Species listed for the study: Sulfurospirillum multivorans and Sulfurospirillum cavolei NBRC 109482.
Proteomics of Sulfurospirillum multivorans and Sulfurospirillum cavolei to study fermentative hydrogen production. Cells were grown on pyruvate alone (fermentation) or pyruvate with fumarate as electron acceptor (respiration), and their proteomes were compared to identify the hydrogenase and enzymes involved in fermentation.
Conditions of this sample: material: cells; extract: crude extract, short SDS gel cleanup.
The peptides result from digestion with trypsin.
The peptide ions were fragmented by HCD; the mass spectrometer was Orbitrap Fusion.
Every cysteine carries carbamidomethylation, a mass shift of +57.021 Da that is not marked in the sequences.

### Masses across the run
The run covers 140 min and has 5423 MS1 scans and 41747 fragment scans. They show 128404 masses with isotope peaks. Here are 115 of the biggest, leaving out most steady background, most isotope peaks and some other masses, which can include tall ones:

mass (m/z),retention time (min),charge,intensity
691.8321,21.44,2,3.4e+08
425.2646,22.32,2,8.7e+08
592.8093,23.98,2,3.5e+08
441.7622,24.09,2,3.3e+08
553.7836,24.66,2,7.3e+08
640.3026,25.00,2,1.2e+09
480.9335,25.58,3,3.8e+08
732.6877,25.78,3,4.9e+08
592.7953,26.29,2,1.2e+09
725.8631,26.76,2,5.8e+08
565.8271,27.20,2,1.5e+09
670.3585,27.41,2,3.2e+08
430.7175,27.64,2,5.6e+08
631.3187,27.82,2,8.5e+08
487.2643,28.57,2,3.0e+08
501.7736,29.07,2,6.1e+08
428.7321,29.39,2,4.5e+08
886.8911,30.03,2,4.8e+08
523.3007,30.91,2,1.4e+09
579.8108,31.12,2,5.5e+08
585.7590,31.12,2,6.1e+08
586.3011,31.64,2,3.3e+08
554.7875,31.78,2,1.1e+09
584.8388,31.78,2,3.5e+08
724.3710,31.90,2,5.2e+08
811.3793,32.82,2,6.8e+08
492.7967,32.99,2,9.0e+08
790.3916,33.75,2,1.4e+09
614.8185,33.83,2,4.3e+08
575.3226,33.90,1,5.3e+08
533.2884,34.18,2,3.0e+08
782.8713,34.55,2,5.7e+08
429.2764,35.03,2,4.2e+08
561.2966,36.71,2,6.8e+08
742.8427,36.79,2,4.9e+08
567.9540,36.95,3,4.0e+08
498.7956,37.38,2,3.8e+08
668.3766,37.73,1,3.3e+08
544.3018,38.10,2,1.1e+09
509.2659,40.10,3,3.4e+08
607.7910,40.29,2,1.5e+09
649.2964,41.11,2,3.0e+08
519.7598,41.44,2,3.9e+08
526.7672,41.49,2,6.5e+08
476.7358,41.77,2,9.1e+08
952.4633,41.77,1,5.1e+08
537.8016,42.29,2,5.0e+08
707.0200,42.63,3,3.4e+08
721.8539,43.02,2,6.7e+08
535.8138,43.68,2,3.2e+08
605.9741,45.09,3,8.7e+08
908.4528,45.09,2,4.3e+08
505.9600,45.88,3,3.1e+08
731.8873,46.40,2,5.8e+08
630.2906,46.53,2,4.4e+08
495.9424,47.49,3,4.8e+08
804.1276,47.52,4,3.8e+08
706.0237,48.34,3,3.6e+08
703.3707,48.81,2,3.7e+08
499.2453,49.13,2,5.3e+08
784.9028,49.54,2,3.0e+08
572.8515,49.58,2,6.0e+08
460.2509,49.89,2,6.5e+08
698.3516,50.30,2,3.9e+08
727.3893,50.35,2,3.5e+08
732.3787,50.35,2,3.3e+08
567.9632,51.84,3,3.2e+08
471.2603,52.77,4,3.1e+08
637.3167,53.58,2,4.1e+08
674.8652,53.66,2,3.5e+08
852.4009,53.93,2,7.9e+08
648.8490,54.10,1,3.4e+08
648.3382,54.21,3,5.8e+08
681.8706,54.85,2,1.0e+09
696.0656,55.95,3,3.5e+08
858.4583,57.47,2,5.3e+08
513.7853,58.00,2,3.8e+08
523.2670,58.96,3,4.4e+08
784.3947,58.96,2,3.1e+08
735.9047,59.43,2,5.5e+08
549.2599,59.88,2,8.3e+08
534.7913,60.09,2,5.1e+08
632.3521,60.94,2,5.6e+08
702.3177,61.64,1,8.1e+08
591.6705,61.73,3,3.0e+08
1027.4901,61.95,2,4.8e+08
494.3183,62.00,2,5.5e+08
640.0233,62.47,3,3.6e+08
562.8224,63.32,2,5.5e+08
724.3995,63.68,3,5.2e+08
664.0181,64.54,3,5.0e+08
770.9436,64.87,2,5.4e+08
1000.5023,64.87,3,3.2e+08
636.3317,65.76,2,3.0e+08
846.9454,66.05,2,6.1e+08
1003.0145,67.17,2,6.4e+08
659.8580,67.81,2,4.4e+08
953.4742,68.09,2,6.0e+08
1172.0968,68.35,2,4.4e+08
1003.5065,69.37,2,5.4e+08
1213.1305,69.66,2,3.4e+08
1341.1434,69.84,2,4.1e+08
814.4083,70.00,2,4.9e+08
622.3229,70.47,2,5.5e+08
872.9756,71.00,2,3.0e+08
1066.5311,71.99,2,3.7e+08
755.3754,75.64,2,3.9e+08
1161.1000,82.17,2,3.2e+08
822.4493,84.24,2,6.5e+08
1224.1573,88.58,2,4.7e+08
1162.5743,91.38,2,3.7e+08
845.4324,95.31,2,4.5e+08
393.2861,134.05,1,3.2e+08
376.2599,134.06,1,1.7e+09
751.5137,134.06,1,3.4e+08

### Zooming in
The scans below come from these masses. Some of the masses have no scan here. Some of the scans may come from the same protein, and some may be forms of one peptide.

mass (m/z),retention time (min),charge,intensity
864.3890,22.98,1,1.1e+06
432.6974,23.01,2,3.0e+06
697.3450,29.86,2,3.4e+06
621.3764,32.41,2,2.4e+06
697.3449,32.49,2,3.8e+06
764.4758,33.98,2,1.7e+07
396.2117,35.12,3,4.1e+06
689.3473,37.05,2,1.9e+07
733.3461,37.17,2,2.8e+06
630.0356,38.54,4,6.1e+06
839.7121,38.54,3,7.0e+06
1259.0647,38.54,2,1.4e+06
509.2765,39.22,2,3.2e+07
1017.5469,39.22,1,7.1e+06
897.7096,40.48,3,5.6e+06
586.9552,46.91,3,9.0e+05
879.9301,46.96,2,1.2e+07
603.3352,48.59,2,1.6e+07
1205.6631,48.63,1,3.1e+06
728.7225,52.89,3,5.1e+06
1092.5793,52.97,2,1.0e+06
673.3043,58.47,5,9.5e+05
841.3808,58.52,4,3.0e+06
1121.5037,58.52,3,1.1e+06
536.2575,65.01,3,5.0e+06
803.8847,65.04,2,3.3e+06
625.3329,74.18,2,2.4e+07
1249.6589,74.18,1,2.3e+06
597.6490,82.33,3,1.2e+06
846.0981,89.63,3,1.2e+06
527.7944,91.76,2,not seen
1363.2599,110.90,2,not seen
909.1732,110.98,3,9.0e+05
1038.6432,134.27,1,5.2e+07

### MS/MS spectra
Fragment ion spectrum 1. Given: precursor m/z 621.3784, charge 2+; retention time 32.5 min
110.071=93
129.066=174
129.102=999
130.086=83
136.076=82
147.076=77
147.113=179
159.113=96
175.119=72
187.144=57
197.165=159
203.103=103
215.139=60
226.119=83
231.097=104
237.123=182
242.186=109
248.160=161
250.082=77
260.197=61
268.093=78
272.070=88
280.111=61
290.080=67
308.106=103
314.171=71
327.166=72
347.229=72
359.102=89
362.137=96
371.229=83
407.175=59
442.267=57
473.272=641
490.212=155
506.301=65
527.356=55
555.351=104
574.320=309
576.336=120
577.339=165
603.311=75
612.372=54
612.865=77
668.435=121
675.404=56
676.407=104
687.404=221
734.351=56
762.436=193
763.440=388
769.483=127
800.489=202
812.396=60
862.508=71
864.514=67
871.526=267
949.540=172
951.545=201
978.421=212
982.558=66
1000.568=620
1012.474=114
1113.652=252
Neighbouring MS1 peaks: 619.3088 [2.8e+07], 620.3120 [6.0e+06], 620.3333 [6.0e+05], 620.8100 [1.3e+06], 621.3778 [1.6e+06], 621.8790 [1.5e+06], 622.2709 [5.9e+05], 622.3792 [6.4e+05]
Ion assignments: y1 +K = 147.113; y2 +T = 248.160; y4 +PQ = 473.272; y5 +T = 574.320; y6 +I = 687.404; y7 +L = 800.489; y8 +A = 871.526; y9 +E = 1000.568; y10 +I = 1113.652; b2 +KI = 242.186; b3 +E = 371.229; b4 +A = 442.267; b5 +L = 555.351; b6 +I = 668.435; b7 +T = 769.483; y1-H2O = 129.102; y1-NH3 = 130.086; y9-H2O = 982.558; a5 = 527.356; p-H2O^2+ = 612.372; p-NH3^2+ = 612.865; int(IEA) = 314.171; int(TPQ) = 327.166
Proposed peptide: KIEALITPQTK
Probability correct: 99%
Source protein: UDP-4-amino-4,6-dideoxy-N-acetyl-beta-L-altrosamine transaminase (pseC, A0AA86AQ74)

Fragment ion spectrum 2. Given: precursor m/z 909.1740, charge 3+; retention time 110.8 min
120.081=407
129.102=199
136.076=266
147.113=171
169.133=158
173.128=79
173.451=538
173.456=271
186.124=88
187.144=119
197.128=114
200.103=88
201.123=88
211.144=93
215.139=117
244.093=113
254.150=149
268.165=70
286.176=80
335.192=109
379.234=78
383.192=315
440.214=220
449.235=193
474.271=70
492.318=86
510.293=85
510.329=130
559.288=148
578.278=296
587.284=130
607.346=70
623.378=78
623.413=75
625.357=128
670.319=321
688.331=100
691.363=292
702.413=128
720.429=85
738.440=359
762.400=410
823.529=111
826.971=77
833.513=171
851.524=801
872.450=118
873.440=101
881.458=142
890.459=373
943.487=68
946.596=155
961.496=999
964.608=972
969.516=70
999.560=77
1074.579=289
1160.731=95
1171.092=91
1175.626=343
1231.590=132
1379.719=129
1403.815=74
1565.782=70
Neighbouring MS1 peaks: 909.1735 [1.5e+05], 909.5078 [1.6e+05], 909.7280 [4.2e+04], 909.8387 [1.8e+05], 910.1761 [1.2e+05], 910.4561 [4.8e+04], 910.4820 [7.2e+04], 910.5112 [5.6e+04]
Ion assignments: y1 +K = 147.113; y3 +ST = 335.192; y4 +N = 449.235; y5 +E = 578.278; y6 +I = 691.363; y7 +A = 762.400; y8 +Q = 890.459; y9 +A = 961.496; y10 +I = 1074.579; y11 +T = 1175.626; y13 +GF = 1379.719; y15 +GE = 1565.782; y17^2+ +PV = 881.458; b2 +IP = 211.144; b5 +LSV = 510.329; b6 +L = 623.413; b7 +D = 738.440; b8 +L = 851.524; b9 +I = 964.608; b11 +PV = 1160.731; b14 +GEG = 1403.815; y1-H2O = 129.102; y8-H2O = 872.450; y8-NH3 = 873.440; y9-H2O = 943.487; b5-H2O = 492.318; b7-H2O = 720.429; b8-H2O = 833.513; b9-H2O = 946.596; a8 = 823.529; int(PV-CO) = 169.133; int(LS-CO) = 173.128; int(TI-CO) = 187.144; int(PV) = 197.128; int(AQ) = 200.103; int(LS) = 201.123; int(TI) = 215.139; int(EN) = 244.093; int(PVG) = 254.150; int(TIA-H2O) = 268.165; int(TIA) = 286.176; int(PVGE) = 383.192; int(PVGEG) = 440.214; int(PVGEGF) = 587.284; int(PLSVLD) = 625.357; imm. F = 120.081
Proposed peptide: IPLSVLDLIPVGEGFTIAQAIENSTK
Probability correct: 99%
Source protein: Luciferase-like monooxygenase (SMUL_1698, A0AA86AM28)

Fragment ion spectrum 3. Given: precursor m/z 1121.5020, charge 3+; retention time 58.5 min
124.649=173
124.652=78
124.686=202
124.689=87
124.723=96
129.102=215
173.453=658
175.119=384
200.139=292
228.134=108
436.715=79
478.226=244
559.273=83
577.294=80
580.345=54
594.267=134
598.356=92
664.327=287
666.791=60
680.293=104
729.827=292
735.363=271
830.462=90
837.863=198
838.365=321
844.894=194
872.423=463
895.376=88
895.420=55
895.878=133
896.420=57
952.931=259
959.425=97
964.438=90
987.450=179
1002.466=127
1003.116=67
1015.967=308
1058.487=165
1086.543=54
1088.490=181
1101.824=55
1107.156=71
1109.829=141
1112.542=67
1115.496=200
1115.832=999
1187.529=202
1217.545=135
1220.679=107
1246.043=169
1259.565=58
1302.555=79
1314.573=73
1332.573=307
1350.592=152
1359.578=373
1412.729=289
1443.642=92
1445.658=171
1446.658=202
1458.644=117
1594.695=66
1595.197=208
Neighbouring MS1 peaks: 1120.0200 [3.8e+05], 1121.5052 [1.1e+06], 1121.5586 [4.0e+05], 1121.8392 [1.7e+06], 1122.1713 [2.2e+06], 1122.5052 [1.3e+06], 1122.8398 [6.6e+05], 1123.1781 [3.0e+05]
Ion assignments: y1 +R = 175.119; y4 +STD = 478.226; y5 +V = 577.294; y6 +S = 664.327; y7 +A = 735.363; y8 +H = 872.423; y8^2+ = 436.715; y9 +D = 987.450; y10 +A = 1058.487; y11 +E = 1187.529; y11^2+ = 594.267; y12 +D = 1302.555; y13 +G = 1359.578; y13^2+ = 680.293; y14 +V = 1458.644; y14^2+ = 729.827; y16^2+ +TD = 837.863; y17^2+ +D = 895.376; y18^2+ +K = 959.425; y19^2+ +L = 1015.967; b2 +NI = 228.134; b10 = 1217.545; b11 +D = 1332.573; b11^2+ = 666.791; b12 +L = 1445.658; b14^2+ +KD = 844.894; b15^2+ +T = 895.420; b16^2+ +D = 952.931; b17^2+ +V = 1002.466; b22^2+ = 1246.043; b23^2+ +H = 1314.573; b29^2+ = 1594.695; a2 = 200.139; p-H2O^3+ = 1115.496; p-NH3^3+ = 1115.832; y16^2+ isotope = 838.365; y17^2+ isotope = 895.878; b12 isotope = 1446.658; b29^2+ isotope = 1595.197
Proposed peptide: NIEDSMREIEDLKDTDVGDEADHASVSTDR
Probability correct: 99%
Source protein: RNA polymerase-binding transcription factor DksA (SMUL_0706, A0AA86AJQ0)

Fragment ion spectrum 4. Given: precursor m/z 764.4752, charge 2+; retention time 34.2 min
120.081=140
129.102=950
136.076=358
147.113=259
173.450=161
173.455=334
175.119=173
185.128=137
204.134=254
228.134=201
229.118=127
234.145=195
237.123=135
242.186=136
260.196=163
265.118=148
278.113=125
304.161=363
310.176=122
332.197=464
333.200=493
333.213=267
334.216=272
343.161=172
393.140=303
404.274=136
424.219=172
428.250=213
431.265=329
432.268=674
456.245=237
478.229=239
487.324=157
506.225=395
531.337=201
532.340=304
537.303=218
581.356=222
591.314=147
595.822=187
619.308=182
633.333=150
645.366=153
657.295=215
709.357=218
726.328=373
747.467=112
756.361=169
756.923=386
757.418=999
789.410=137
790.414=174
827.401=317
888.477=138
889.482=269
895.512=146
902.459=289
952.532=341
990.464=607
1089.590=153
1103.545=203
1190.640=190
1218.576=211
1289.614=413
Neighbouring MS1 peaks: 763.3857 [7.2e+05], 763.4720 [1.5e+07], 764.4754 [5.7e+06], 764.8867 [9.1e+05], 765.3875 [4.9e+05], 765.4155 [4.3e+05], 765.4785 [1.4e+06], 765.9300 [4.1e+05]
Ion assignments: nothing assigned
Proposed peptide: not identified

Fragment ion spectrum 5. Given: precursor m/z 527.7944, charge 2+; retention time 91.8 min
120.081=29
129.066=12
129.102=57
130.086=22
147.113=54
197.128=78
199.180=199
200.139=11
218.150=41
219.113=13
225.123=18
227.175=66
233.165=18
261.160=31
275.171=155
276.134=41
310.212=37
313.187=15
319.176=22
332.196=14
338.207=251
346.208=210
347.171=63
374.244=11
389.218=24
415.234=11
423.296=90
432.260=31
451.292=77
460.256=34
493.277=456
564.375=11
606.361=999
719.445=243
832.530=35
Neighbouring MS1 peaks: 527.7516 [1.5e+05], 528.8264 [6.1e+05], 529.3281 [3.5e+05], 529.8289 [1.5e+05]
Ion assignments: nothing assigned
Proposed peptide: unidentified

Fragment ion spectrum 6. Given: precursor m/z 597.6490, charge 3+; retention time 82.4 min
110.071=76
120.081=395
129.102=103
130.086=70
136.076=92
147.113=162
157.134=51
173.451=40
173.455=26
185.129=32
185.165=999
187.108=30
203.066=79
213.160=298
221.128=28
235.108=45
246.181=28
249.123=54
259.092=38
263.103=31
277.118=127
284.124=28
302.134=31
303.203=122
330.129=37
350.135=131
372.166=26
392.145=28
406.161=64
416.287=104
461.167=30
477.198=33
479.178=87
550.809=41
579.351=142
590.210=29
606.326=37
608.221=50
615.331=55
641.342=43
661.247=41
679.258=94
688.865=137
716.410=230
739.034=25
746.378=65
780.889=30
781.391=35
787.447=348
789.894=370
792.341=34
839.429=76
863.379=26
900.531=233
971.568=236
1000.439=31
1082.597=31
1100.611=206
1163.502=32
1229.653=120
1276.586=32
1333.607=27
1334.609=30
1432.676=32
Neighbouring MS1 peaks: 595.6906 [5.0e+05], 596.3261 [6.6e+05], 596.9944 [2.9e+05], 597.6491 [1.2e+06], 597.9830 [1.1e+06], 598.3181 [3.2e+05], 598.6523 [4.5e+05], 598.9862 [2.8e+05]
Ion assignments: y1 +K = 147.113; y2 +V = 246.181; y3 +G = 303.203; y4 +L = 416.287; y5 +Y = 579.351; y6 +H = 716.410; y7 +A = 787.447; y8 +L = 900.531; y9 +A = 971.568; y10 +E = 1100.611; y10^2+ = 550.809; y11 +E = 1229.653; y11^2+ = 615.331; y12^2+ +F = 688.865; y13^2+ +D = 746.378; y14^2+ +S = 789.894; y15^2+ +V = 839.429; b2 +IV = 213.160; y1-H2O = 129.102; y1-NH3 = 130.086; y10-H2O = 1082.597; y11-H2O^2+ = 606.326; y14-H2O^2+ = 780.889; a2 = 185.165; int(AL-CO) = 157.134; int(AL) = 185.129; int(VS) = 187.108; int(SD) = 203.066; int(DF-CO) = 235.108; int(FE-CO) = 249.123; int(EE) = 259.092; int(DF) = 263.103; int(FE) = 277.118; int(VSD-H2O) = 284.124; int(VSD) = 302.134; int(EEA) = 330.129; int(SDF) = 350.135; int(AHY) = 372.166; int(DFE) = 392.145; int(FEE) = 406.161; int(FEEA) = 477.198; int(SDFE) = 479.178; imm. H = 110.071; imm. F = 120.081; imm. Y = 136.076; y14-H2O^2+ isotope = 781.391
Proposed peptide: IVSDFEEALAHYLGVK
Probability correct: 99%
Source protein: UDP-4-amino-4,6-dideoxy-N-acetyl-beta-L-altrosamine transaminase (pseC, A0AA86AQ74)

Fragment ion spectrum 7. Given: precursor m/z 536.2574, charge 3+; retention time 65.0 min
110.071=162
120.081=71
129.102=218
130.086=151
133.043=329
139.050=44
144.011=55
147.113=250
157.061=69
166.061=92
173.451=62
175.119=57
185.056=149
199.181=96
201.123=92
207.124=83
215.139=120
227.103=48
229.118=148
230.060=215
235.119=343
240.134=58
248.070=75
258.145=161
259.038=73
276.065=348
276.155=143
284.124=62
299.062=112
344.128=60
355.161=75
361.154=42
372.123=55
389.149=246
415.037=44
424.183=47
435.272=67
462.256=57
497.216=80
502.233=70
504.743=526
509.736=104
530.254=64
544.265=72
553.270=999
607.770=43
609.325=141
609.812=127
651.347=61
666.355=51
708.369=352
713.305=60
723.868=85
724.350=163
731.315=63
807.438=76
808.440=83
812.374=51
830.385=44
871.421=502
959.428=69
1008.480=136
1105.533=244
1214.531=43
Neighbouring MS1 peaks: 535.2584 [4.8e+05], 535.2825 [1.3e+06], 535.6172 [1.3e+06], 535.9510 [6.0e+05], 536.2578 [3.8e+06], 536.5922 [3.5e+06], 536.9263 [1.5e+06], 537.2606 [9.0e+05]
Ion assignments: y1 +K = 147.113; y2 +E = 276.155; y4 +SV = 462.256; y5 +F = 609.325; y6 +D = 724.350; y7 +F = 871.421; y8 +H = 1008.480; y8^2+ = 504.743; y9 +P = 1105.533; y9^2+ = 553.270; y10^2+ +L = 609.812; y11^2+ +L = 666.355; y12^2+ +D = 723.868; b2 +CD = 276.065; b3 +L = 389.149; b4 +L = 502.233; y1-H2O = 129.102; y1-NH3 = 130.086; y2-H2O = 258.145; y9-H2O^2+ = 544.265; b10-H2O = 1214.531; b10-H2O^2+ = 607.770; a1 = 133.043; a2 = 248.070; a3 = 361.154; p-H2O^3+ = 530.254; int(DL-CO) = 201.123; int(PH-CO) = 207.124; int(DL) = 229.118; int(PH) = 235.119; int(PHFD) = 497.216; int(PHFDFS) = 731.315; imm. H = 110.071; imm. F = 120.081
Proposed peptide: CDLLPHFDFSVEK
Probability correct: 99%
Source protein: NiFe hydrogenase nickel incorporation protein HypB (hypB, A0AA86AM06)

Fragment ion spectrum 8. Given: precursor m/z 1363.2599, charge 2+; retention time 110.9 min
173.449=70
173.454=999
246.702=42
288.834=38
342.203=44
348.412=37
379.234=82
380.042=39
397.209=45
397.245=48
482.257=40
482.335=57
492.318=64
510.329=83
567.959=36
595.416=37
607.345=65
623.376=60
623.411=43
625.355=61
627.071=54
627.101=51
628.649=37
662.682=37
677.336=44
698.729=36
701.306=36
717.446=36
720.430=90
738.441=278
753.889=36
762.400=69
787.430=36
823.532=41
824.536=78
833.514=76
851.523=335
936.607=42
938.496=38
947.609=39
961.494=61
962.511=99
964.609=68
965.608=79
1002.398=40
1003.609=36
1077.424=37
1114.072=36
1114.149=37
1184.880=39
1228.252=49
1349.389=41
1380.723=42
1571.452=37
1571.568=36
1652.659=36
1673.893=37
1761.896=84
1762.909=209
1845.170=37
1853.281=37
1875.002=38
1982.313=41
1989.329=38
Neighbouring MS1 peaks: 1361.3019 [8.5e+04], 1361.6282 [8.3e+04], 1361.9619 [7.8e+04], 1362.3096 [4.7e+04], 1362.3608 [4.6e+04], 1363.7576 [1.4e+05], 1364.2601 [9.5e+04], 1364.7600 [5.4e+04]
Same neutral mass as scan 2, at another charge and at about the same time. Shared peaks include that scan's b5, b6, b7, b8, b9, y7 and y9.
Ion assignments: y7 = 762.400; y9 +AQ = 961.494; y17 = 1761.896; y18 +I = 1875.002; b5 = 510.329; b6 +L = 623.411; b7 +D = 738.441; b8 +L = 851.523; b9 +I = 964.609; b5-H2O = 492.318; b7-H2O = 720.430; b8-H2O = 833.514; a5 = 482.335; a6 = 595.416; a8 = 823.532; a9 = 936.607; int(LDL) = 342.203; int(PLSV) = 397.245; int(PLSVLD) = 625.355; b9 isotope = 965.608
Proposed peptide: IPLSVLDLIPVGEGFTIAQAIENSTK
Probability correct: 90%
Source protein: Luciferase-like monooxygenase (SMUL_1698, A0AA86AM28)

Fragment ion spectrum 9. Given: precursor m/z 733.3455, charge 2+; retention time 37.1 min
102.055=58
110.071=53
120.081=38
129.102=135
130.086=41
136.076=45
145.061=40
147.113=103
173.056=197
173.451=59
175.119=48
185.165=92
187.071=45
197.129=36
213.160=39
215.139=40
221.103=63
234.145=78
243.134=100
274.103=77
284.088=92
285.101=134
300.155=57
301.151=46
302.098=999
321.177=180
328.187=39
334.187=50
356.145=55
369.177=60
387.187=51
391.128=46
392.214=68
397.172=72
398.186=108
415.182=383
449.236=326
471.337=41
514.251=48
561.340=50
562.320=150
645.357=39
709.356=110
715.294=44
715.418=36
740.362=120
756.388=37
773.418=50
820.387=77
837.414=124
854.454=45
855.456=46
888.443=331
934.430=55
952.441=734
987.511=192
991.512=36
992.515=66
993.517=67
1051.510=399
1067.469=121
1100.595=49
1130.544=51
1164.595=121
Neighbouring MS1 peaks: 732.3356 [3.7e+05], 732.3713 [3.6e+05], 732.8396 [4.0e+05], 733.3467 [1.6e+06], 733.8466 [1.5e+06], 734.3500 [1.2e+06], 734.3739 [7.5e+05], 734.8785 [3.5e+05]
Ion assignments: nothing assigned
Proposed peptide: no confident match

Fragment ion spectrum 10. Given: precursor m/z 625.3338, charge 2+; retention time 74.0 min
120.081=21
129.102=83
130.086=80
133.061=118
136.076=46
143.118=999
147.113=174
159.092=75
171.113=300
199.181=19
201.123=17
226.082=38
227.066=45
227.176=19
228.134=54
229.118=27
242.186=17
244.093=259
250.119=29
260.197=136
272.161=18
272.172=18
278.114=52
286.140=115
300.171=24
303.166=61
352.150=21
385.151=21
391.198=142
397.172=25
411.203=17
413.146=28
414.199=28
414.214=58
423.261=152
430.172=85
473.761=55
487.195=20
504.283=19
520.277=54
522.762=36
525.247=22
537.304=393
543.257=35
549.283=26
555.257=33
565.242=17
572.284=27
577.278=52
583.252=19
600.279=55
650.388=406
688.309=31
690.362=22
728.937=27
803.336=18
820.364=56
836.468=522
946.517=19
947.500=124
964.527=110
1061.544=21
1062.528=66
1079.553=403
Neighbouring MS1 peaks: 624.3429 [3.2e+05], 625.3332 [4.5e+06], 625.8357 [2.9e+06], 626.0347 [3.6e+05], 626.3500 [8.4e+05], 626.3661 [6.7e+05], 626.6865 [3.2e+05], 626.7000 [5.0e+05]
Ion assignments: y1 +K = 147.113; y2 +L = 260.197; y3 +Y = 423.261; y4 +N = 537.304; y5 +I = 650.388; y6 +W = 836.468; y7 +Q = 964.527; y8 +D = 1079.553; b2 +GI = 171.113; b3 +D = 286.140; b4 +Q = 414.199; b5 +W = 600.279; y1-H2O = 129.102; y1-NH3 = 130.086; y2-H2O = 242.186; y4-NH3 = 520.277; y7-NH3 = 947.500; y8-H2O = 1061.544; y8-NH3 = 1062.528; b4-NH3 = 397.172; b5-NH3 = 583.252; a2 = 143.118; a5 = 572.284; int(ID-CO) = 201.123; int(IN) = 228.134; int(ID) = 229.118; int(DQ) = 244.093; int(NY-CO) = 250.119; int(NY) = 278.114; int(WI) = 300.171; int(INY) = 391.198; int(WIN) = 414.214; int(DQW) = 430.172; int(INYL) = 504.283; int(IDQW) = 543.257; int(WINY) = 577.278; imm. Y = 136.076; imm. W = 159.092
Proposed peptide: GIDQWINYLK
Probability correct: 99%
Source protein: NiFe hydrogenase nickel incorporation protein HypB (hypB, A0AA86AM06)

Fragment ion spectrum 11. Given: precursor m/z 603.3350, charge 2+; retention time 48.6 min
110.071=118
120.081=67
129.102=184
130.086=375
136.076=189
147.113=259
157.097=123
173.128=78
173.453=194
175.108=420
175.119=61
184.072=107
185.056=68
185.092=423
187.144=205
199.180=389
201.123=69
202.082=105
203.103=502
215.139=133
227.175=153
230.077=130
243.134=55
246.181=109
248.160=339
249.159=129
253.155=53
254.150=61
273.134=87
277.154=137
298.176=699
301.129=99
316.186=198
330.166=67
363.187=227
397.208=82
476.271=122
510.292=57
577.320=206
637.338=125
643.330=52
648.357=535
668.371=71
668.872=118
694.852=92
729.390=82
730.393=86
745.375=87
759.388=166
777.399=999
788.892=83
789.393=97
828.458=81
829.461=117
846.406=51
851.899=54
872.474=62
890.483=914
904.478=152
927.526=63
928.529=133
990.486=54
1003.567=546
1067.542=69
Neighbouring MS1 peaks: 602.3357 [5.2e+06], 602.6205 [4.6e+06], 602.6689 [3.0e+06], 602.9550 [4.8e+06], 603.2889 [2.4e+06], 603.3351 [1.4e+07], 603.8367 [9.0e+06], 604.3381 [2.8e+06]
Ion assignments: y1 +K = 147.113; y2 +T = 248.160; y3 +D = 363.187; y4 +I = 476.271; y5 +T = 577.320; y6 +A = 648.357; y7 +E = 777.399; y8 +L = 890.483; y9 +L = 1003.567; b2 +TT = 203.103; b3 +L = 316.186; b7 = 730.393; y1-H2O = 129.102; y1-NH3 = 130.086; y7-H2O = 759.388; y8-H2O = 872.474; b2-H2O = 185.092; b3-H2O = 298.176; a2 = 175.108; int(TL-CO) = 187.144; int(LL-CO) = 199.180; int(TL) = 215.139; int(LL) = 227.175; int(LE) = 243.134; int(TID) = 330.166
Proposed peptide: TTLLEATIDTK
Probability correct: 99%
Source protein: NiFe hydrogenase nickel incorporation protein HypB (hypB, A0AA86AM06)

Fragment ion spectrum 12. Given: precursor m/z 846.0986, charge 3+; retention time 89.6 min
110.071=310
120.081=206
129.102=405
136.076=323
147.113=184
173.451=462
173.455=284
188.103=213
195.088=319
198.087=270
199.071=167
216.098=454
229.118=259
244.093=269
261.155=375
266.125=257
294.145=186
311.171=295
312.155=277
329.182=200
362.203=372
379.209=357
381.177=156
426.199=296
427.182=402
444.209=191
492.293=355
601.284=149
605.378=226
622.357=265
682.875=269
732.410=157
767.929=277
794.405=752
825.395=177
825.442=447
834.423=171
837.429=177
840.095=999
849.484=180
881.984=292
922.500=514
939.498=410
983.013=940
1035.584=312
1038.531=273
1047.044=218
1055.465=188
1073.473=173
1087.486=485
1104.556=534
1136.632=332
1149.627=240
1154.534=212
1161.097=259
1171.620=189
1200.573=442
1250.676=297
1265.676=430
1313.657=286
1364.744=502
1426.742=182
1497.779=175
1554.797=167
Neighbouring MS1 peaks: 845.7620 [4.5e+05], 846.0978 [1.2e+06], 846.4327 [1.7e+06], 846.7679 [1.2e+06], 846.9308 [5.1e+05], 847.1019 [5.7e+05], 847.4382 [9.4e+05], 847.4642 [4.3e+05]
Ion assignments: y1 +K = 147.113; y3 +GG = 261.155; y4 +T = 362.203; y6 +FL = 622.357; y8 +GD = 794.405; y9 +K = 922.500; y10 +L = 1035.584; y11 +T = 1136.632; y12 +E = 1265.676; y13 +V = 1364.744; y13^2+ = 682.875; y14^2+ +V = 732.410; y15^2+ +A = 767.929; y16^2+ +D = 825.442; y17^2+ +I = 881.984; y18^2+ +D = 939.498; y19^2+ +S = 983.013; y20^2+ +Q = 1047.044; y21^2+ +D = 1104.556; y22^2+ +I = 1161.097; b2 +QS = 216.098; b3 +I = 329.182; b4 +D = 444.209; b10 = 1073.473; y1-H2O = 129.102; y20-NH3^2+ = 1038.531; b2-H2O = 198.087; b2-NH3 = 199.071; b3-H2O = 311.171; b3-NH3 = 312.155; b4-H2O = 426.199; b4-NH3 = 427.182; b10-H2O = 1055.465; b11-H2O = 1154.534; a2 = 188.103; p-H2O^3+ = 840.095; int(ID) = 229.118; int(DQ) = 244.093; imm. F = 120.081
Proposed peptide: QSIDQSDIDAVVETLKGDFLTGGK
Probability correct: 99%
Source protein: UDP-4-amino-4,6-dideoxy-N-acetyl-beta-L-altrosamine transaminase (pseC, A0AA86AQ74)

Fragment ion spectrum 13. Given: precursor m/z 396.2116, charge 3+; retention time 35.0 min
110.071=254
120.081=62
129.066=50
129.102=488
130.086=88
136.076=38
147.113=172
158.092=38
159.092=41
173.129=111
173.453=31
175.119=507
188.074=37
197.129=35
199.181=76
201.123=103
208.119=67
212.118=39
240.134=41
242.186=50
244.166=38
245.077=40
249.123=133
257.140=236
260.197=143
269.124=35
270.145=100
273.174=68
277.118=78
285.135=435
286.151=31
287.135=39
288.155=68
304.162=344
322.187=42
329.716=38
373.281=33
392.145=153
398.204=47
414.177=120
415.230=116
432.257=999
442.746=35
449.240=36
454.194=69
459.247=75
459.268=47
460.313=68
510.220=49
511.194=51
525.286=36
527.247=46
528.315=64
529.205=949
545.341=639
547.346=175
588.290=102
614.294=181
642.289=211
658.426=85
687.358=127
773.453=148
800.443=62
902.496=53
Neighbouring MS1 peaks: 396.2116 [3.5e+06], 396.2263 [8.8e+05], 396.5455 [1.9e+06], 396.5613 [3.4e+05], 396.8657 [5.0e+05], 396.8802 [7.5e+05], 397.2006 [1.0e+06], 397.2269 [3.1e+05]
Ion assignments: y1 +R = 175.119; y2 +E = 304.162; y3 +K = 432.257; y4 +L = 545.341; y4^2+ = 273.174; y5 +I = 658.426; y5^2+ = 329.716; y6 +D = 773.453; y7 +E = 902.496; y8^2+ +F = 525.286; b2 +HF = 285.135; b3 +E = 414.177; b4 +D = 529.205; b5 +I = 642.289; y1-NH3 = 158.092; y2-H2O = 286.151; y2-NH3 = 287.135; y3-NH3 = 415.230; y3-NH3^2+ = 208.119; y4-NH3 = 528.315; y7-H2O^2+ = 442.746; b4-H2O = 511.194; a2 = 257.140; a5 = 614.294; int(LK) = 242.186; int(ED) = 245.077; int(FE-CO) = 249.123; int(FE) = 277.118; int(FED) = 392.145; imm. H = 110.071; imm. F = 120.081
Proposed peptide: HFEDILKER
Probability correct: 85%
Alternatives: HFEDLLKER 15%
Leucine and isoleucine cannot be told apart here.
Source protein: RNA polymerase-binding transcription factor DksA (SMUL_0706, A0AA86AJQ0)

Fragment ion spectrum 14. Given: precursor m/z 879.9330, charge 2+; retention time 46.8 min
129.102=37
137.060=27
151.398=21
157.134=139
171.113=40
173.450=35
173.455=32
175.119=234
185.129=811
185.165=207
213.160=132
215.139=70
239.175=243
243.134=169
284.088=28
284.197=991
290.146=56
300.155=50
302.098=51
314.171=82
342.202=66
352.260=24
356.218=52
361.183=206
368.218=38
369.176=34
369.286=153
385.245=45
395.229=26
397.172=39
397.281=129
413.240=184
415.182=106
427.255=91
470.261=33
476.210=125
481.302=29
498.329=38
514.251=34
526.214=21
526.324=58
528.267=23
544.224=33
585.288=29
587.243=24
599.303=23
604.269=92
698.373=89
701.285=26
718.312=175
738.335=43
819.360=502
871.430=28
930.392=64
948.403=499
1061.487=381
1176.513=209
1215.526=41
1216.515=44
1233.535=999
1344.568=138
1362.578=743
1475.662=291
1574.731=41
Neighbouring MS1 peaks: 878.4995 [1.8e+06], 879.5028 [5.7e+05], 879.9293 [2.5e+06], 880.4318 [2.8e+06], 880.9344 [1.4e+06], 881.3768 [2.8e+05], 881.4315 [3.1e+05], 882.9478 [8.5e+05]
Ion assignments: y1 +R = 175.119; y2 +D = 290.146; y3 +A = 361.183; y4 +D = 476.210; y5 +Q = 604.269; y6 +N = 718.312; y7 +T = 819.360; y8 +E = 948.403; y9 +L = 1061.487; y10 +D = 1176.513; y11 +G = 1233.535; y12 +E = 1362.578; y13 +I = 1475.662; y13^2+ = 738.335; y14 +V = 1574.731; b2 +LA = 185.129; b3 +V = 284.197; b4 +I = 397.281; b5 +E = 526.324; b7 +GD = 698.373; y5-NH3 = 587.243; y6-NH3 = 701.285; y8-H2O = 930.392; y11-H2O = 1215.526; y11-NH3 = 1216.515; y12-H2O = 1344.568; a2 = 157.134; a4 = 369.286; a5 = 498.329; int(AV) = 171.113; int(VI-CO) = 185.165; int(VI) = 213.160; int(IE-CO) = 215.139; int(IE) = 243.134; int(EGD-H2O) = 284.088; int(IEG) = 300.155; int(EGD) = 302.098; int(VIE) = 342.202; int(AVIE) = 413.240; int(IEGD) = 415.182
Proposed peptide: LAVIEGDLETNQDADR
Probability correct: 99%
Source protein: NiFe hydrogenase nickel incorporation protein HypB (hypB, A0AA86AM06)

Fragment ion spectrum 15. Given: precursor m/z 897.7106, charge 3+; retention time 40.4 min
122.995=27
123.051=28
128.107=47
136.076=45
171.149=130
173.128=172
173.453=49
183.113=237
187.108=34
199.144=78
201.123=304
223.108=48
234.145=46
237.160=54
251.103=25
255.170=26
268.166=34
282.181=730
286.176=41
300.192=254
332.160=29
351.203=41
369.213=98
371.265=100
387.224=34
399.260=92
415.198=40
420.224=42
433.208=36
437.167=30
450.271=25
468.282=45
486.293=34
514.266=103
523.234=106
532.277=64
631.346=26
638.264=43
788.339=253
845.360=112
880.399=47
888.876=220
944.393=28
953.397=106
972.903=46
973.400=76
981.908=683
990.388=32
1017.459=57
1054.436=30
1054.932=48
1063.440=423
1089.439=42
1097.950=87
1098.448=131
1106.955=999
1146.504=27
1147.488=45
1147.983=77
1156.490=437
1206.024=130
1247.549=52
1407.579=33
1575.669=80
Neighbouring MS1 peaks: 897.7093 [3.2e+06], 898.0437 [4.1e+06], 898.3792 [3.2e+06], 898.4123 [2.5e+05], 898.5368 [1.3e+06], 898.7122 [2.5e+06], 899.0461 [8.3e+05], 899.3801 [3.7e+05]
Ion assignments: nothing assigned
Proposed peptide: no reliable match

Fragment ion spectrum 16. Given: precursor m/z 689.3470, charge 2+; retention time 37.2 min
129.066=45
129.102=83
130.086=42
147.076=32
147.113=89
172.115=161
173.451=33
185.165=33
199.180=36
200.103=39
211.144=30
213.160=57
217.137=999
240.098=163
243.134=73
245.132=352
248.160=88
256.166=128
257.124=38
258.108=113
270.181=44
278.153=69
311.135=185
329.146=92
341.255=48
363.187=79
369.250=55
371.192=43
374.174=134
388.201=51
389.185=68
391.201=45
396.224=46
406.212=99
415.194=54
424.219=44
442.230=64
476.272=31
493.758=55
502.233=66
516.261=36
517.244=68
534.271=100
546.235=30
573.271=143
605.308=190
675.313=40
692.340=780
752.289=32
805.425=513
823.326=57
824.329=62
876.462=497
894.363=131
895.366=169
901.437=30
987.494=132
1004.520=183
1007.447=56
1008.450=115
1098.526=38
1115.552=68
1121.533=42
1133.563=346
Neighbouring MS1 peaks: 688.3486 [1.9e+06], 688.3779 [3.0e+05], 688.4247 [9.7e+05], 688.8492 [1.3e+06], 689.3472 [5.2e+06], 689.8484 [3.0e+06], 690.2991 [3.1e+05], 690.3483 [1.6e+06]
Ion assignments: y1 +K = 147.113; y2 +M = 278.153; y3 +Q = 406.212; y4 +Q = 534.271; y5 +A = 605.308; y6 +S = 692.340; y7 +I = 805.425; y8 +A = 876.462; y9 +Q = 1004.520; y10 +E = 1133.563; b2 +MI = 245.132; b3 +E = 374.174; b4 +Q = 502.233; b5 +A = 573.271; y1-H2O = 129.102; y1-NH3 = 130.086; y3-H2O = 388.201; y3-NH3 = 389.185; y4-H2O = 516.261; y4-NH3 = 517.244; y6-NH3 = 675.313; y9-NH3 = 987.494; y9-H2O^2+ = 493.758; y10-H2O = 1115.552; a2 = 217.137; int(QA) = 200.103; int(EQ-H2O) = 240.098; int(IE) = 243.134; int(QQ) = 257.124; int(EQ) = 258.108; int(EQA-H2O) = 311.135; int(EQA) = 329.146; int(IEQ) = 371.192; int(SAQQ) = 415.194; int(IEQA) = 442.230
Proposed peptide: MIEQAISAQQMK
Probability correct: 99%
Source protein: RNA polymerase-binding transcription factor DksA (SMUL_0706, A0AA86AJQ0)

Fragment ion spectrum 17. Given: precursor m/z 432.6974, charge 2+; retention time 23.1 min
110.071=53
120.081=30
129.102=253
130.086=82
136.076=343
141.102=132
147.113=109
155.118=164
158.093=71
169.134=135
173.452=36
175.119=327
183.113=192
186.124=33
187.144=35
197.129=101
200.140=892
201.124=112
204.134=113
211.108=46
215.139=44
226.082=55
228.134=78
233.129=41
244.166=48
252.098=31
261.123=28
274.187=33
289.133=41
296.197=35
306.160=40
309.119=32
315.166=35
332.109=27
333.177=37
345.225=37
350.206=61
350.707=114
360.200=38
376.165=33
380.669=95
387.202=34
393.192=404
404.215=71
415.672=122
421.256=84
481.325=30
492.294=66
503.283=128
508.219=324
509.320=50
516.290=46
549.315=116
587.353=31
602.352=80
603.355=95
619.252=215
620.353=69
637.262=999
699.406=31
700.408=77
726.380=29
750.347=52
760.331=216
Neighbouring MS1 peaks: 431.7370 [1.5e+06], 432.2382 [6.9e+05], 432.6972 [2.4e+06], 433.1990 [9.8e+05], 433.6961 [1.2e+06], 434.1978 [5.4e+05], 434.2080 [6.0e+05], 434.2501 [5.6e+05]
Ion assignments: y1 +R = 175.119; y2 +M = 306.160; y3 +S = 393.192; y4 +D = 508.219; y5 +E = 637.262; y6 +I = 750.347; b2 +NI = 228.134; y1-NH3 = 158.093; y2-NH3 = 289.133; y3-NH3 = 376.165; y5-H2O = 619.252; b2-NH3 = 211.108; a2 = 200.140; int(EDS) = 332.109
Proposed peptide: NIEDSMR
Probability correct: 99%
Source protein: RNA polymerase-binding transcription factor DksA (SMUL_0706, A0AA86AJQ0)
Likely interfering peptide: YPVVAEGK [z=2] - y1 = 147.113; y2 = 204.134; b2 = 261.123; y3 = 333.177; y4 = 404.215; y5 = 503.283; y6 = 602.352; y7 = 699.406

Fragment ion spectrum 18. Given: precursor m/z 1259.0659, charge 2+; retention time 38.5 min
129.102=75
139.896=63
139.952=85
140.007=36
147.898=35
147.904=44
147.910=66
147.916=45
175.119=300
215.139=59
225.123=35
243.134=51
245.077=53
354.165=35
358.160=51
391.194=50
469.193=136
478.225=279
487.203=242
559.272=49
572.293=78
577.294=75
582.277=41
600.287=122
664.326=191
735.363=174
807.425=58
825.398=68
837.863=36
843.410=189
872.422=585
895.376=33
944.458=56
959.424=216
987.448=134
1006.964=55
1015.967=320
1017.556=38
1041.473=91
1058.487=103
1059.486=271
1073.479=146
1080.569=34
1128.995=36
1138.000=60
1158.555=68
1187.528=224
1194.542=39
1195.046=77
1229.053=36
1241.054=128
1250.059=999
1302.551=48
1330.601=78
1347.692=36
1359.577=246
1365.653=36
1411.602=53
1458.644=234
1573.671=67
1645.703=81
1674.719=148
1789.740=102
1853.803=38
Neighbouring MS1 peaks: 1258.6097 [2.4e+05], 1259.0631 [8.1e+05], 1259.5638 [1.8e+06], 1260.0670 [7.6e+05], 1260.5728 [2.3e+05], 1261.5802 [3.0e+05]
Relative to scan 3, the neutral mass is about 845.37 Da lighter. Shared peaks include scan 3's y11, y12, y13, y14, y16^2+, y17^2+, y18^2+ and y19^2+. Shifted by that mass: that scan's b11 to 487.203 (b4 here), b12 to 600.287 (b5 here).
Ion assignments: y1 +R = 175.119; y3 +TD = 391.194; y4 +S = 478.225; y5 +V = 577.294; y6 +S = 664.326; y7 +A = 735.363; y8 +H = 872.422; y9 +D = 987.448; y10 +A = 1058.487; y11 +E = 1187.528; y12 +D = 1302.551; y13 +G = 1359.577; y14 +V = 1458.644; y15 +D = 1573.671; y16 +T = 1674.719; y16^2+ = 837.863; y17 +D = 1789.740; y17^2+ = 895.376; y18^2+ +K = 959.424; y19^2+ +L = 1015.967; y20^2+ +D = 1073.479; y21^2+ +E = 1138.000; y22^2+ +I = 1194.542; b2 +EI = 243.134; b4 +ED = 487.203; b5 +L = 600.287; b7 +KD = 843.410; b8 +T = 944.458; b9 +D = 1059.486; b10 +V = 1158.555; b12 +GD = 1330.601; b15 +EAD = 1645.703; b17 +HA = 1853.803; y19-H2O^2+ = 1006.964; y21-H2O^2+ = 1128.995; b2-H2O = 225.123; b3-H2O = 354.165; b4-H2O = 469.193; b5-H2O = 582.277; b7-H2O = 825.398; b9-H2O = 1041.473; a2 = 215.139; a5 = 572.293; p-H2O^2+ = 1250.059; int(ED) = 245.077; int(IED) = 358.160; y22^2+ isotope = 1195.046
Proposed peptide: EIEDLKDTDVGDEADHASVSTDR
Probability correct: 99%
Source protein: RNA polymerase-binding transcription factor DksA (SMUL_0706, A0AA86AJQ0)

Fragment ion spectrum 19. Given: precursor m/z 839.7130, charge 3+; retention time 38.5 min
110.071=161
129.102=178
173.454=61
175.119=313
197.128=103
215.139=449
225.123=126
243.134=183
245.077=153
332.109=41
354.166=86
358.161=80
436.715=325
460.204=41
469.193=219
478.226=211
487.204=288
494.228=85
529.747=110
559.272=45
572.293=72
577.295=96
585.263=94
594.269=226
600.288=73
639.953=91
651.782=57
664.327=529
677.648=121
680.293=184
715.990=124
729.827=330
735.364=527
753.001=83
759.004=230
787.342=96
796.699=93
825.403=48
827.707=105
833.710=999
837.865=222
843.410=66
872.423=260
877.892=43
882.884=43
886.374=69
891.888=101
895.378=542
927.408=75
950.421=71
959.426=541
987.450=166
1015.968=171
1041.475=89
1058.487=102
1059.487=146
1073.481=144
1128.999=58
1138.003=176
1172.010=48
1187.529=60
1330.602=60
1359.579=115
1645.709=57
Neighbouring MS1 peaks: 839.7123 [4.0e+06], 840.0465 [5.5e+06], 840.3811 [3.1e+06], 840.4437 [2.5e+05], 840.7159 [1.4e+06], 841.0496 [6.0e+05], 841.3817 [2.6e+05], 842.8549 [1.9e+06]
Same neutral mass as scan 18, in a different charge state and at about the same time. Shared peaks include scan 18's y11, y13, y16^2+, y17^2+, y18^2+, y19^2+, y20^2+ and y21^2+.
Ion assignments: y1 +R = 175.119; y4 +STD = 478.226; y5 +V = 577.295; y6 +S = 664.327; y7 +A = 735.364; y8 +H = 872.423; y8^2+ = 436.715; y9 +D = 987.450; y9^2+ = 494.228; y10 +A = 1058.487; y10^2+ = 529.747; y11 +E = 1187.529; y11^2+ = 594.269; y12^2+ +D = 651.782; y13 +G = 1359.579; y13^2+ = 680.293; y14^2+ +V = 729.827; y15^2+ +D = 787.342; y16^2+ +T = 837.865; y17^2+ +D = 895.378; y18^2+ +K = 959.426; y19^2+ +L = 1015.968; y20^2+ +D = 1073.481; y20^3+ = 715.990; y21^2+ +E = 1138.003; y21^3+ = 759.004; y22^3+ +I = 796.699; b2 +EI = 243.134; b4 +ED = 487.204; b5 +L = 600.288; b7 +KD = 843.410; b9 +TD = 1059.487; b12 +VGD = 1330.602; b15 +EAD = 1645.709; b16^2+ +H = 891.888; b17^2+ +A = 927.408; b22^2+ = 1172.010; y11-H2O^2+ = 585.263; y17-H2O^2+ = 886.374; y18-H2O^2+ = 950.421; y21-H2O^2+ = 1128.999; b2-H2O = 225.123; b3-H2O = 354.166; b4-H2O = 469.193; b7-H2O = 825.403; b9-H2O = 1041.475; b16-H2O^2+ = 882.884; a2 = 215.139; a5 = 572.293; p-H2O^3+ = 833.710; int(ED) = 245.077; int(DTD) = 332.109; int(IED) = 358.161; int(KDTD) = 460.204; imm. H = 110.071
Proposed peptide: EIEDLKDTDVGDEADHASVSTDR
Probability correct: 99%
Source protein: RNA polymerase-binding transcription factor DksA (SMUL_0706, A0AA86AJQ0)

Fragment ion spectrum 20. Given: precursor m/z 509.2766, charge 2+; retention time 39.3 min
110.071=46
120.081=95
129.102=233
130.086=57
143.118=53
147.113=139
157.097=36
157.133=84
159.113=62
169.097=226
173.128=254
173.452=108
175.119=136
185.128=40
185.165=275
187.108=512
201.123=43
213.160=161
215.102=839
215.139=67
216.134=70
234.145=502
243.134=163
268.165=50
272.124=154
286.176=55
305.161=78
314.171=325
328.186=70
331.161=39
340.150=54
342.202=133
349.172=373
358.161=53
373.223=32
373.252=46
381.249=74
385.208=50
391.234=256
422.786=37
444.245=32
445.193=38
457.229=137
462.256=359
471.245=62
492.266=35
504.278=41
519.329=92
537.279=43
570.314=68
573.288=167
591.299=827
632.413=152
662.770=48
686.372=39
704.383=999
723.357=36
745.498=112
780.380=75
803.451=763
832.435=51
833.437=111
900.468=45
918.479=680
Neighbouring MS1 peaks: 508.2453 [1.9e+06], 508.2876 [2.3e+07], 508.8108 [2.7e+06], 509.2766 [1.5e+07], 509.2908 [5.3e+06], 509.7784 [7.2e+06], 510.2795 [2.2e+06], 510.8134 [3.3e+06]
Ion assignments: y1 +K = 147.113; y2 +S = 234.145; y3 +D = 349.172; y4 +I = 462.256; y5 +E = 591.299; y6 +I = 704.383; y7 +V = 803.451; y8 +D = 918.479; b2 +VD = 215.102; b3 +V = 314.171; y1-H2O = 129.102; y1-NH3 = 130.086; y2-H2O = 216.134; y3-H2O = 331.161; y4-H2O = 444.245; y5-H2O = 573.288; y6-H2O = 686.372; y8-H2O = 900.468; a2 = 187.108; a3 = 286.176; int(VI-CO) = 185.165; int(VI) = 213.160; int(IE-CO) = 215.139; int(IE) = 243.134; int(DVI) = 328.186; int(EID-H2O) = 340.150; int(VIE) = 342.202; int(EID) = 358.161; int(EIDS) = 445.193; int(DVIE) = 457.229; int(IEID) = 471.245
Proposed peptide: VDVIEIDSK
Probability correct: 99%
Source protein: NiFe hydrogenase nickel incorporation protein HypB (hypB, A0AA86AM06)

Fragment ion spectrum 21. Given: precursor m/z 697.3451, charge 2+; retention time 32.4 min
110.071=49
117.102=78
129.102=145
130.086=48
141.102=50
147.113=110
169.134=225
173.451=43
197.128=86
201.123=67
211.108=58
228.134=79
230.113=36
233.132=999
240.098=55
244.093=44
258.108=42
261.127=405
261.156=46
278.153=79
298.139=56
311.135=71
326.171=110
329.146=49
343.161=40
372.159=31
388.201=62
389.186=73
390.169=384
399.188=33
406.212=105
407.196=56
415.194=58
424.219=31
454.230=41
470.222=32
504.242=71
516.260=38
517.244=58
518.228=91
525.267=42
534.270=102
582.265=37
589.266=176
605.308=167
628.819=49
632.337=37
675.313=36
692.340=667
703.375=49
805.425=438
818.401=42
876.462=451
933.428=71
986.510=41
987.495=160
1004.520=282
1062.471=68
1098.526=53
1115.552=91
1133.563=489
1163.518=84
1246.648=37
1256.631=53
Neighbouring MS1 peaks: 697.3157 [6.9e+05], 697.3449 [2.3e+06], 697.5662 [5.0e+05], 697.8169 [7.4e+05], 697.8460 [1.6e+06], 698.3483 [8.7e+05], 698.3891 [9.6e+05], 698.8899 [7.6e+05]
Against scan 16, this peptide measures about 16.00 Da heavier. The peaks in common include scan 16's y3, y4, y5, y6, y7, y8, y9 and y10. Moved by the same mass: that scan's b2 to 261.127, b3 to 390.169, b4 to 518.228, b5 to 589.266.
Ion assignments: y1 +K = 147.113; y2 +M = 278.153; y3 +Q = 406.212; y4 +Q = 534.270; y5 +A = 605.308; y6 +S = 692.340; y7 +I = 805.425; y8 +A = 876.462; y9 +Q = 1004.520; y10 +E = 1133.563; y11 +I = 1246.648; b2 +M[Oxidation]I = 261.127; b3 +E = 390.169; b4 +Q = 518.228; b5 +A = 589.266; y1-H2O = 129.102; y1-NH3 = 130.086; y3-H2O = 388.201; y3-NH3 = 389.186; y4-H2O = 516.260; y4-NH3 = 517.244; y6-NH3 = 675.313; y9-H2O = 986.510; y9-NH3 = 987.495; y10-H2O = 1115.552; b2-CH4SO = 197.128; b3-CH4SO = 326.171; b3-H2O = 372.159; b4-CH4SO = 454.230; b5-CH4SO = 525.267; b10-H2O = 1098.526; a2 = 233.132; int(IS) = 201.123; int(EQ-CO) = 230.113; int(EQ-H2O) = 240.098; int(EQ) = 258.108; int(EQA-H2O) = 311.135; int(EQA) = 329.146; int(SAQQ) = 415.194
Proposed peptide: M[Oxidation]IEQAISAQQMK
Probability correct: 99%
Source protein: RNA polymerase-binding transcription factor DksA (SMUL_0706, A0AA86AJQ0)

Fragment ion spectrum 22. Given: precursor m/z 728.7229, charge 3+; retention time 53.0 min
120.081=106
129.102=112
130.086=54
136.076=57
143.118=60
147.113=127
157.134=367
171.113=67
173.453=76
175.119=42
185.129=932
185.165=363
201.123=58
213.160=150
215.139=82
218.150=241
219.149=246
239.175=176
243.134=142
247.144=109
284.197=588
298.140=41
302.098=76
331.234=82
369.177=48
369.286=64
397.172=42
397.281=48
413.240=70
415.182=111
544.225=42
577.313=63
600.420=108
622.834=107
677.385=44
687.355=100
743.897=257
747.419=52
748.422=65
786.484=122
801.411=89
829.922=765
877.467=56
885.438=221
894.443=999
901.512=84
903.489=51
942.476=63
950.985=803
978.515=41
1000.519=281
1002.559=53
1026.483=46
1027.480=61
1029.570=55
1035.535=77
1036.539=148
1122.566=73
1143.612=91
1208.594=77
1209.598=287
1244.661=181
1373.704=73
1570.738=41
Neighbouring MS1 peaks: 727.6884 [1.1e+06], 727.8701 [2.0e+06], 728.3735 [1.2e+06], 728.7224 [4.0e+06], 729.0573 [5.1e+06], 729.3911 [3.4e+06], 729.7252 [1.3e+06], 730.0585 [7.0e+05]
Against scan 14, the neutral mass is about 425.30 Da heavier. Shared peaks include scan 14's b2, b3 and b4. Moved by the same mass: that scan's y1 to 600.420 (y5 here), y3 to 786.484 (y7 here), y4 to 901.512 (y8 here), y5 to 1029.570 (y9 here), y6 to 1143.612 (y10 here).
Ion assignments: y1 +K = 147.113; y2 +A = 218.150; y3 +I = 331.234; y5 +RI = 600.420; y7 +AD = 786.484; y8 +D = 901.512; y9 +Q = 1029.570; y10 +N = 1143.612; y11 +T = 1244.661; y11^2+ = 622.834; y12 +E = 1373.704; y12^2+ = 687.355; y13^2+ +L = 743.897; y14^2+ +D = 801.411; y15^2+ +G = 829.922; y16^2+ +E = 894.443; y17^2+ +I = 950.985; y18^2+ +V = 1000.519; b2 +LA = 185.129; b3 +V = 284.197; b4 +I = 397.281; y1-H2O = 129.102; y1-NH3 = 130.086; y2-NH3 = 201.123; y16-H2O^2+ = 885.438; y17-NH3^2+ = 942.476; a2 = 157.134; a4 = 369.286; int(AV-CO) = 143.118; int(AV) = 171.113; int(VI-CO) = 185.165; int(VI) = 213.160; int(IE-CO) = 215.139; int(IE) = 243.134; int(EGD) = 302.098; int(AVIE) = 413.240; int(IEGD) = 415.182
Proposed peptide: LAVIEGDLETNQDADRIIAK
Probability correct: 99%
Source protein: NiFe hydrogenase nickel incorporation protein HypB (hypB, A0AA86AM06)

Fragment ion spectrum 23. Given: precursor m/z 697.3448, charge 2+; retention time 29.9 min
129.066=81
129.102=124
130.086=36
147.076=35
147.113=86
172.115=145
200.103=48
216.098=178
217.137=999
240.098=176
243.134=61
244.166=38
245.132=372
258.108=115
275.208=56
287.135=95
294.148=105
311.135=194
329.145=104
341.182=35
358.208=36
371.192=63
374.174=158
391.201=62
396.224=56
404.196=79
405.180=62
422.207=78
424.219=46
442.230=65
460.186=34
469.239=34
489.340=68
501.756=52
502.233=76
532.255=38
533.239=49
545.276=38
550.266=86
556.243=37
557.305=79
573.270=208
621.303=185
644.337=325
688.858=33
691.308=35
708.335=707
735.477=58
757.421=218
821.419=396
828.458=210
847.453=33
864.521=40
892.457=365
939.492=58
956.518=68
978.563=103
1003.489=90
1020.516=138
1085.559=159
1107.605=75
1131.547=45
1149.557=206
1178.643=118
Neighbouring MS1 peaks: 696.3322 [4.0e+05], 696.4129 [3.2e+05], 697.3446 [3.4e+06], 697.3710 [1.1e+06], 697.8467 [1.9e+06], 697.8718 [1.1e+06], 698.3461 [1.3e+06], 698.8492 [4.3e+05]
Relative to scan 16, the neutral mass is about 16.00 Da heavier. The peaks in common include scan 16's b2, b3, b4, b5 and y1. Moved by the same mass: scan 16's y2 to 294.148, y3 to 422.207, y4 to 550.266, y5 to 621.303, y6 to 708.335.
Ion assignments: y1 +K = 147.113; y2 +M[Oxidation] = 294.148; y3 +Q = 422.207; y4 +Q = 550.266; y5 +A = 621.303; y6 +S = 708.335; y7 +I = 821.419; y8 +A = 892.457; y9 +Q = 1020.516; y10 +E = 1149.557; b2 +MI = 245.132; b3 +E = 374.174; b4 +Q = 502.233; b5 +A = 573.270; y1-H2O = 129.102; y1-NH3 = 130.086; y3-CH4SO = 358.208; y3-H2O = 404.196; y3-NH3 = 405.180; y4-H2O = 532.255; y4-NH3 = 533.239; y5-CH4SO = 557.305; y6-CH4SO = 644.337; y6-NH3 = 691.308; y7-CH4SO = 757.421; y8-CH4SO = 828.458; y9-CH4SO = 956.518; y9-NH3 = 1003.489; y9-H2O^2+ = 501.756; y10-CH4SO = 1085.559; y10-H2O = 1131.547; b5-NH3 = 556.243; a2 = 217.137; a5 = 545.276; int(QA) = 200.103; int(EQ-H2O) = 240.098; int(IE) = 243.134; int(EQ) = 258.108; int(EQA-H2O) = 311.135; int(EQA) = 329.145; int(IEQ) = 371.192; int(IEQA) = 442.230
Proposed peptide: MIEQAISAQQM[Oxidation]K
Probability correct: 99%
Source protein: RNA polymerase-binding transcription factor DksA (SMUL_0706, A0AA86AJQ0)
Likely interfering peptide: TNAENEFVTIKK [z=2] - b2 = 216.098; y2 = 275.208; b3 = 287.135; y4 = 489.340; y6 = 735.477; y7 = 864.521; y8 = 978.563; y9 = 1107.605; y10 = 1178.643

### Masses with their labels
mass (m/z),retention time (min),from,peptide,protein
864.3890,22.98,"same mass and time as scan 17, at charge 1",NIEDSMR,RNA polymerase-binding transcription factor DksA (A0AA86AJQ0)
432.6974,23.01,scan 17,NIEDSMR,RNA polymerase-binding transcription factor DksA (A0AA86AJQ0)
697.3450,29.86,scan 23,MIEQAISAQQM[Oxidation]K,RNA polymerase-binding transcription factor DksA (A0AA86AJQ0)
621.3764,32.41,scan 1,KIEALITPQTK,pseC
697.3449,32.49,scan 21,M[Oxidation]IEQAISAQQMK,RNA polymerase-binding transcription factor DksA (A0AA86AJQ0)
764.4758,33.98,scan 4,unlabelled,-
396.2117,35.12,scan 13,HFEDILKER,RNA polymerase-binding transcription factor DksA (A0AA86AJQ0)
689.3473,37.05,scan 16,MIEQAISAQQMK,RNA polymerase-binding transcription factor DksA (A0AA86AJQ0)
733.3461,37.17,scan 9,unlabelled,-
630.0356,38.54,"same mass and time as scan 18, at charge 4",EIEDLKDTDVGDEADHASVSTDR,RNA polymerase-binding transcription factor DksA (A0AA86AJQ0)
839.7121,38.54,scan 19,EIEDLKDTDVGDEADHASVSTDR,RNA polymerase-binding transcription factor DksA (A0AA86AJQ0)
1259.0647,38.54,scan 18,EIEDLKDTDVGDEADHASVSTDR,RNA polymerase-binding transcription factor DksA (A0AA86AJQ0)
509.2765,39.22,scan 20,VDVIEIDSK,hypB
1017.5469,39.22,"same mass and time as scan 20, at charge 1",VDVIEIDSK,hypB
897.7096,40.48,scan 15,unlabelled,-
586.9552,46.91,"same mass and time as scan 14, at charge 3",LAVIEGDLETNQDADR,hypB
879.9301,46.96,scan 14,LAVIEGDLETNQDADR,hypB
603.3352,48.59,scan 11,TTLLEATIDTK,hypB
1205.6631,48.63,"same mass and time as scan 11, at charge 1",TTLLEATIDTK,hypB
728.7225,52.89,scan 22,LAVIEGDLETNQDADRIIAK,hypB
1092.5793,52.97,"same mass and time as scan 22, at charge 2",LAVIEGDLETNQDADRIIAK,hypB
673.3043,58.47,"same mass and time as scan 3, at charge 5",NIEDSMREIEDLKDTDVGDEADHASVSTDR,RNA polymerase-binding transcription factor DksA (A0AA86AJQ0)
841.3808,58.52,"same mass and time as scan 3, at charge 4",NIEDSMREIEDLKDTDVGDEADHASVSTDR,RNA polymerase-binding transcription factor DksA (A0AA86AJQ0)
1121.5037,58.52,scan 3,NIEDSMREIEDLKDTDVGDEADHASVSTDR,RNA polymerase-binding transcription factor DksA (A0AA86AJQ0)
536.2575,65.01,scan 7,CDLLPHFDFSVEK,hypB
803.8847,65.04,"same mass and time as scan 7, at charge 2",CDLLPHFDFSVEK,hypB
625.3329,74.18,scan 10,GIDQWINYLK,hypB
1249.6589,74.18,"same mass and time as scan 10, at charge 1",GIDQWINYLK,hypB
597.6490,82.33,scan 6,IVSDFEEALAHYLGVK,pseC
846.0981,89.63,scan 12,QSIDQSDIDAVVETLKGDFLTGGK,pseC
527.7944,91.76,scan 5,unlabelled,-
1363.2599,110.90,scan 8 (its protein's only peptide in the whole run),IPLSVLDLIPVGEGFTIAQAIENSTK,Luciferase-like monooxygenase (A0AA86AM28) (rests on one peptide)
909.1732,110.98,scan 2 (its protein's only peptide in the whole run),IPLSVLDLIPVGEGFTIAQAIENSTK,Luciferase-like monooxygenase (A0AA86AM28) (rests on one peptide)
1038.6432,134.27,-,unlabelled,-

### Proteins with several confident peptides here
- Scans 1, 6 and 12: 3 peptides of UDP-4-amino-4,6-dideoxy-N-acetyl-beta-L-altrosamine transaminase (pseC, A0AA86AQ74). These scans cover residues 7-46 and 109-119 of its 373 residues.
- Scans 3, 13, 16, 17, 18, 19, 21 and 23: 5 peptides of RNA polymerase-binding transcription factor DksA (SMUL_0706, A0AA86AJQ0). These scans cover residues 8-16 and 23-64 of its 119 residues.
- Scans 7, 10, 11, 14, 20 and 22: 6 peptides of NiFe hydrogenase nickel incorporation protein HypB (hypB, A0AA86AM06). These scans cover residues 111-121, 125-144, 231-243, 255-263 and 267-276 of its 282 residues.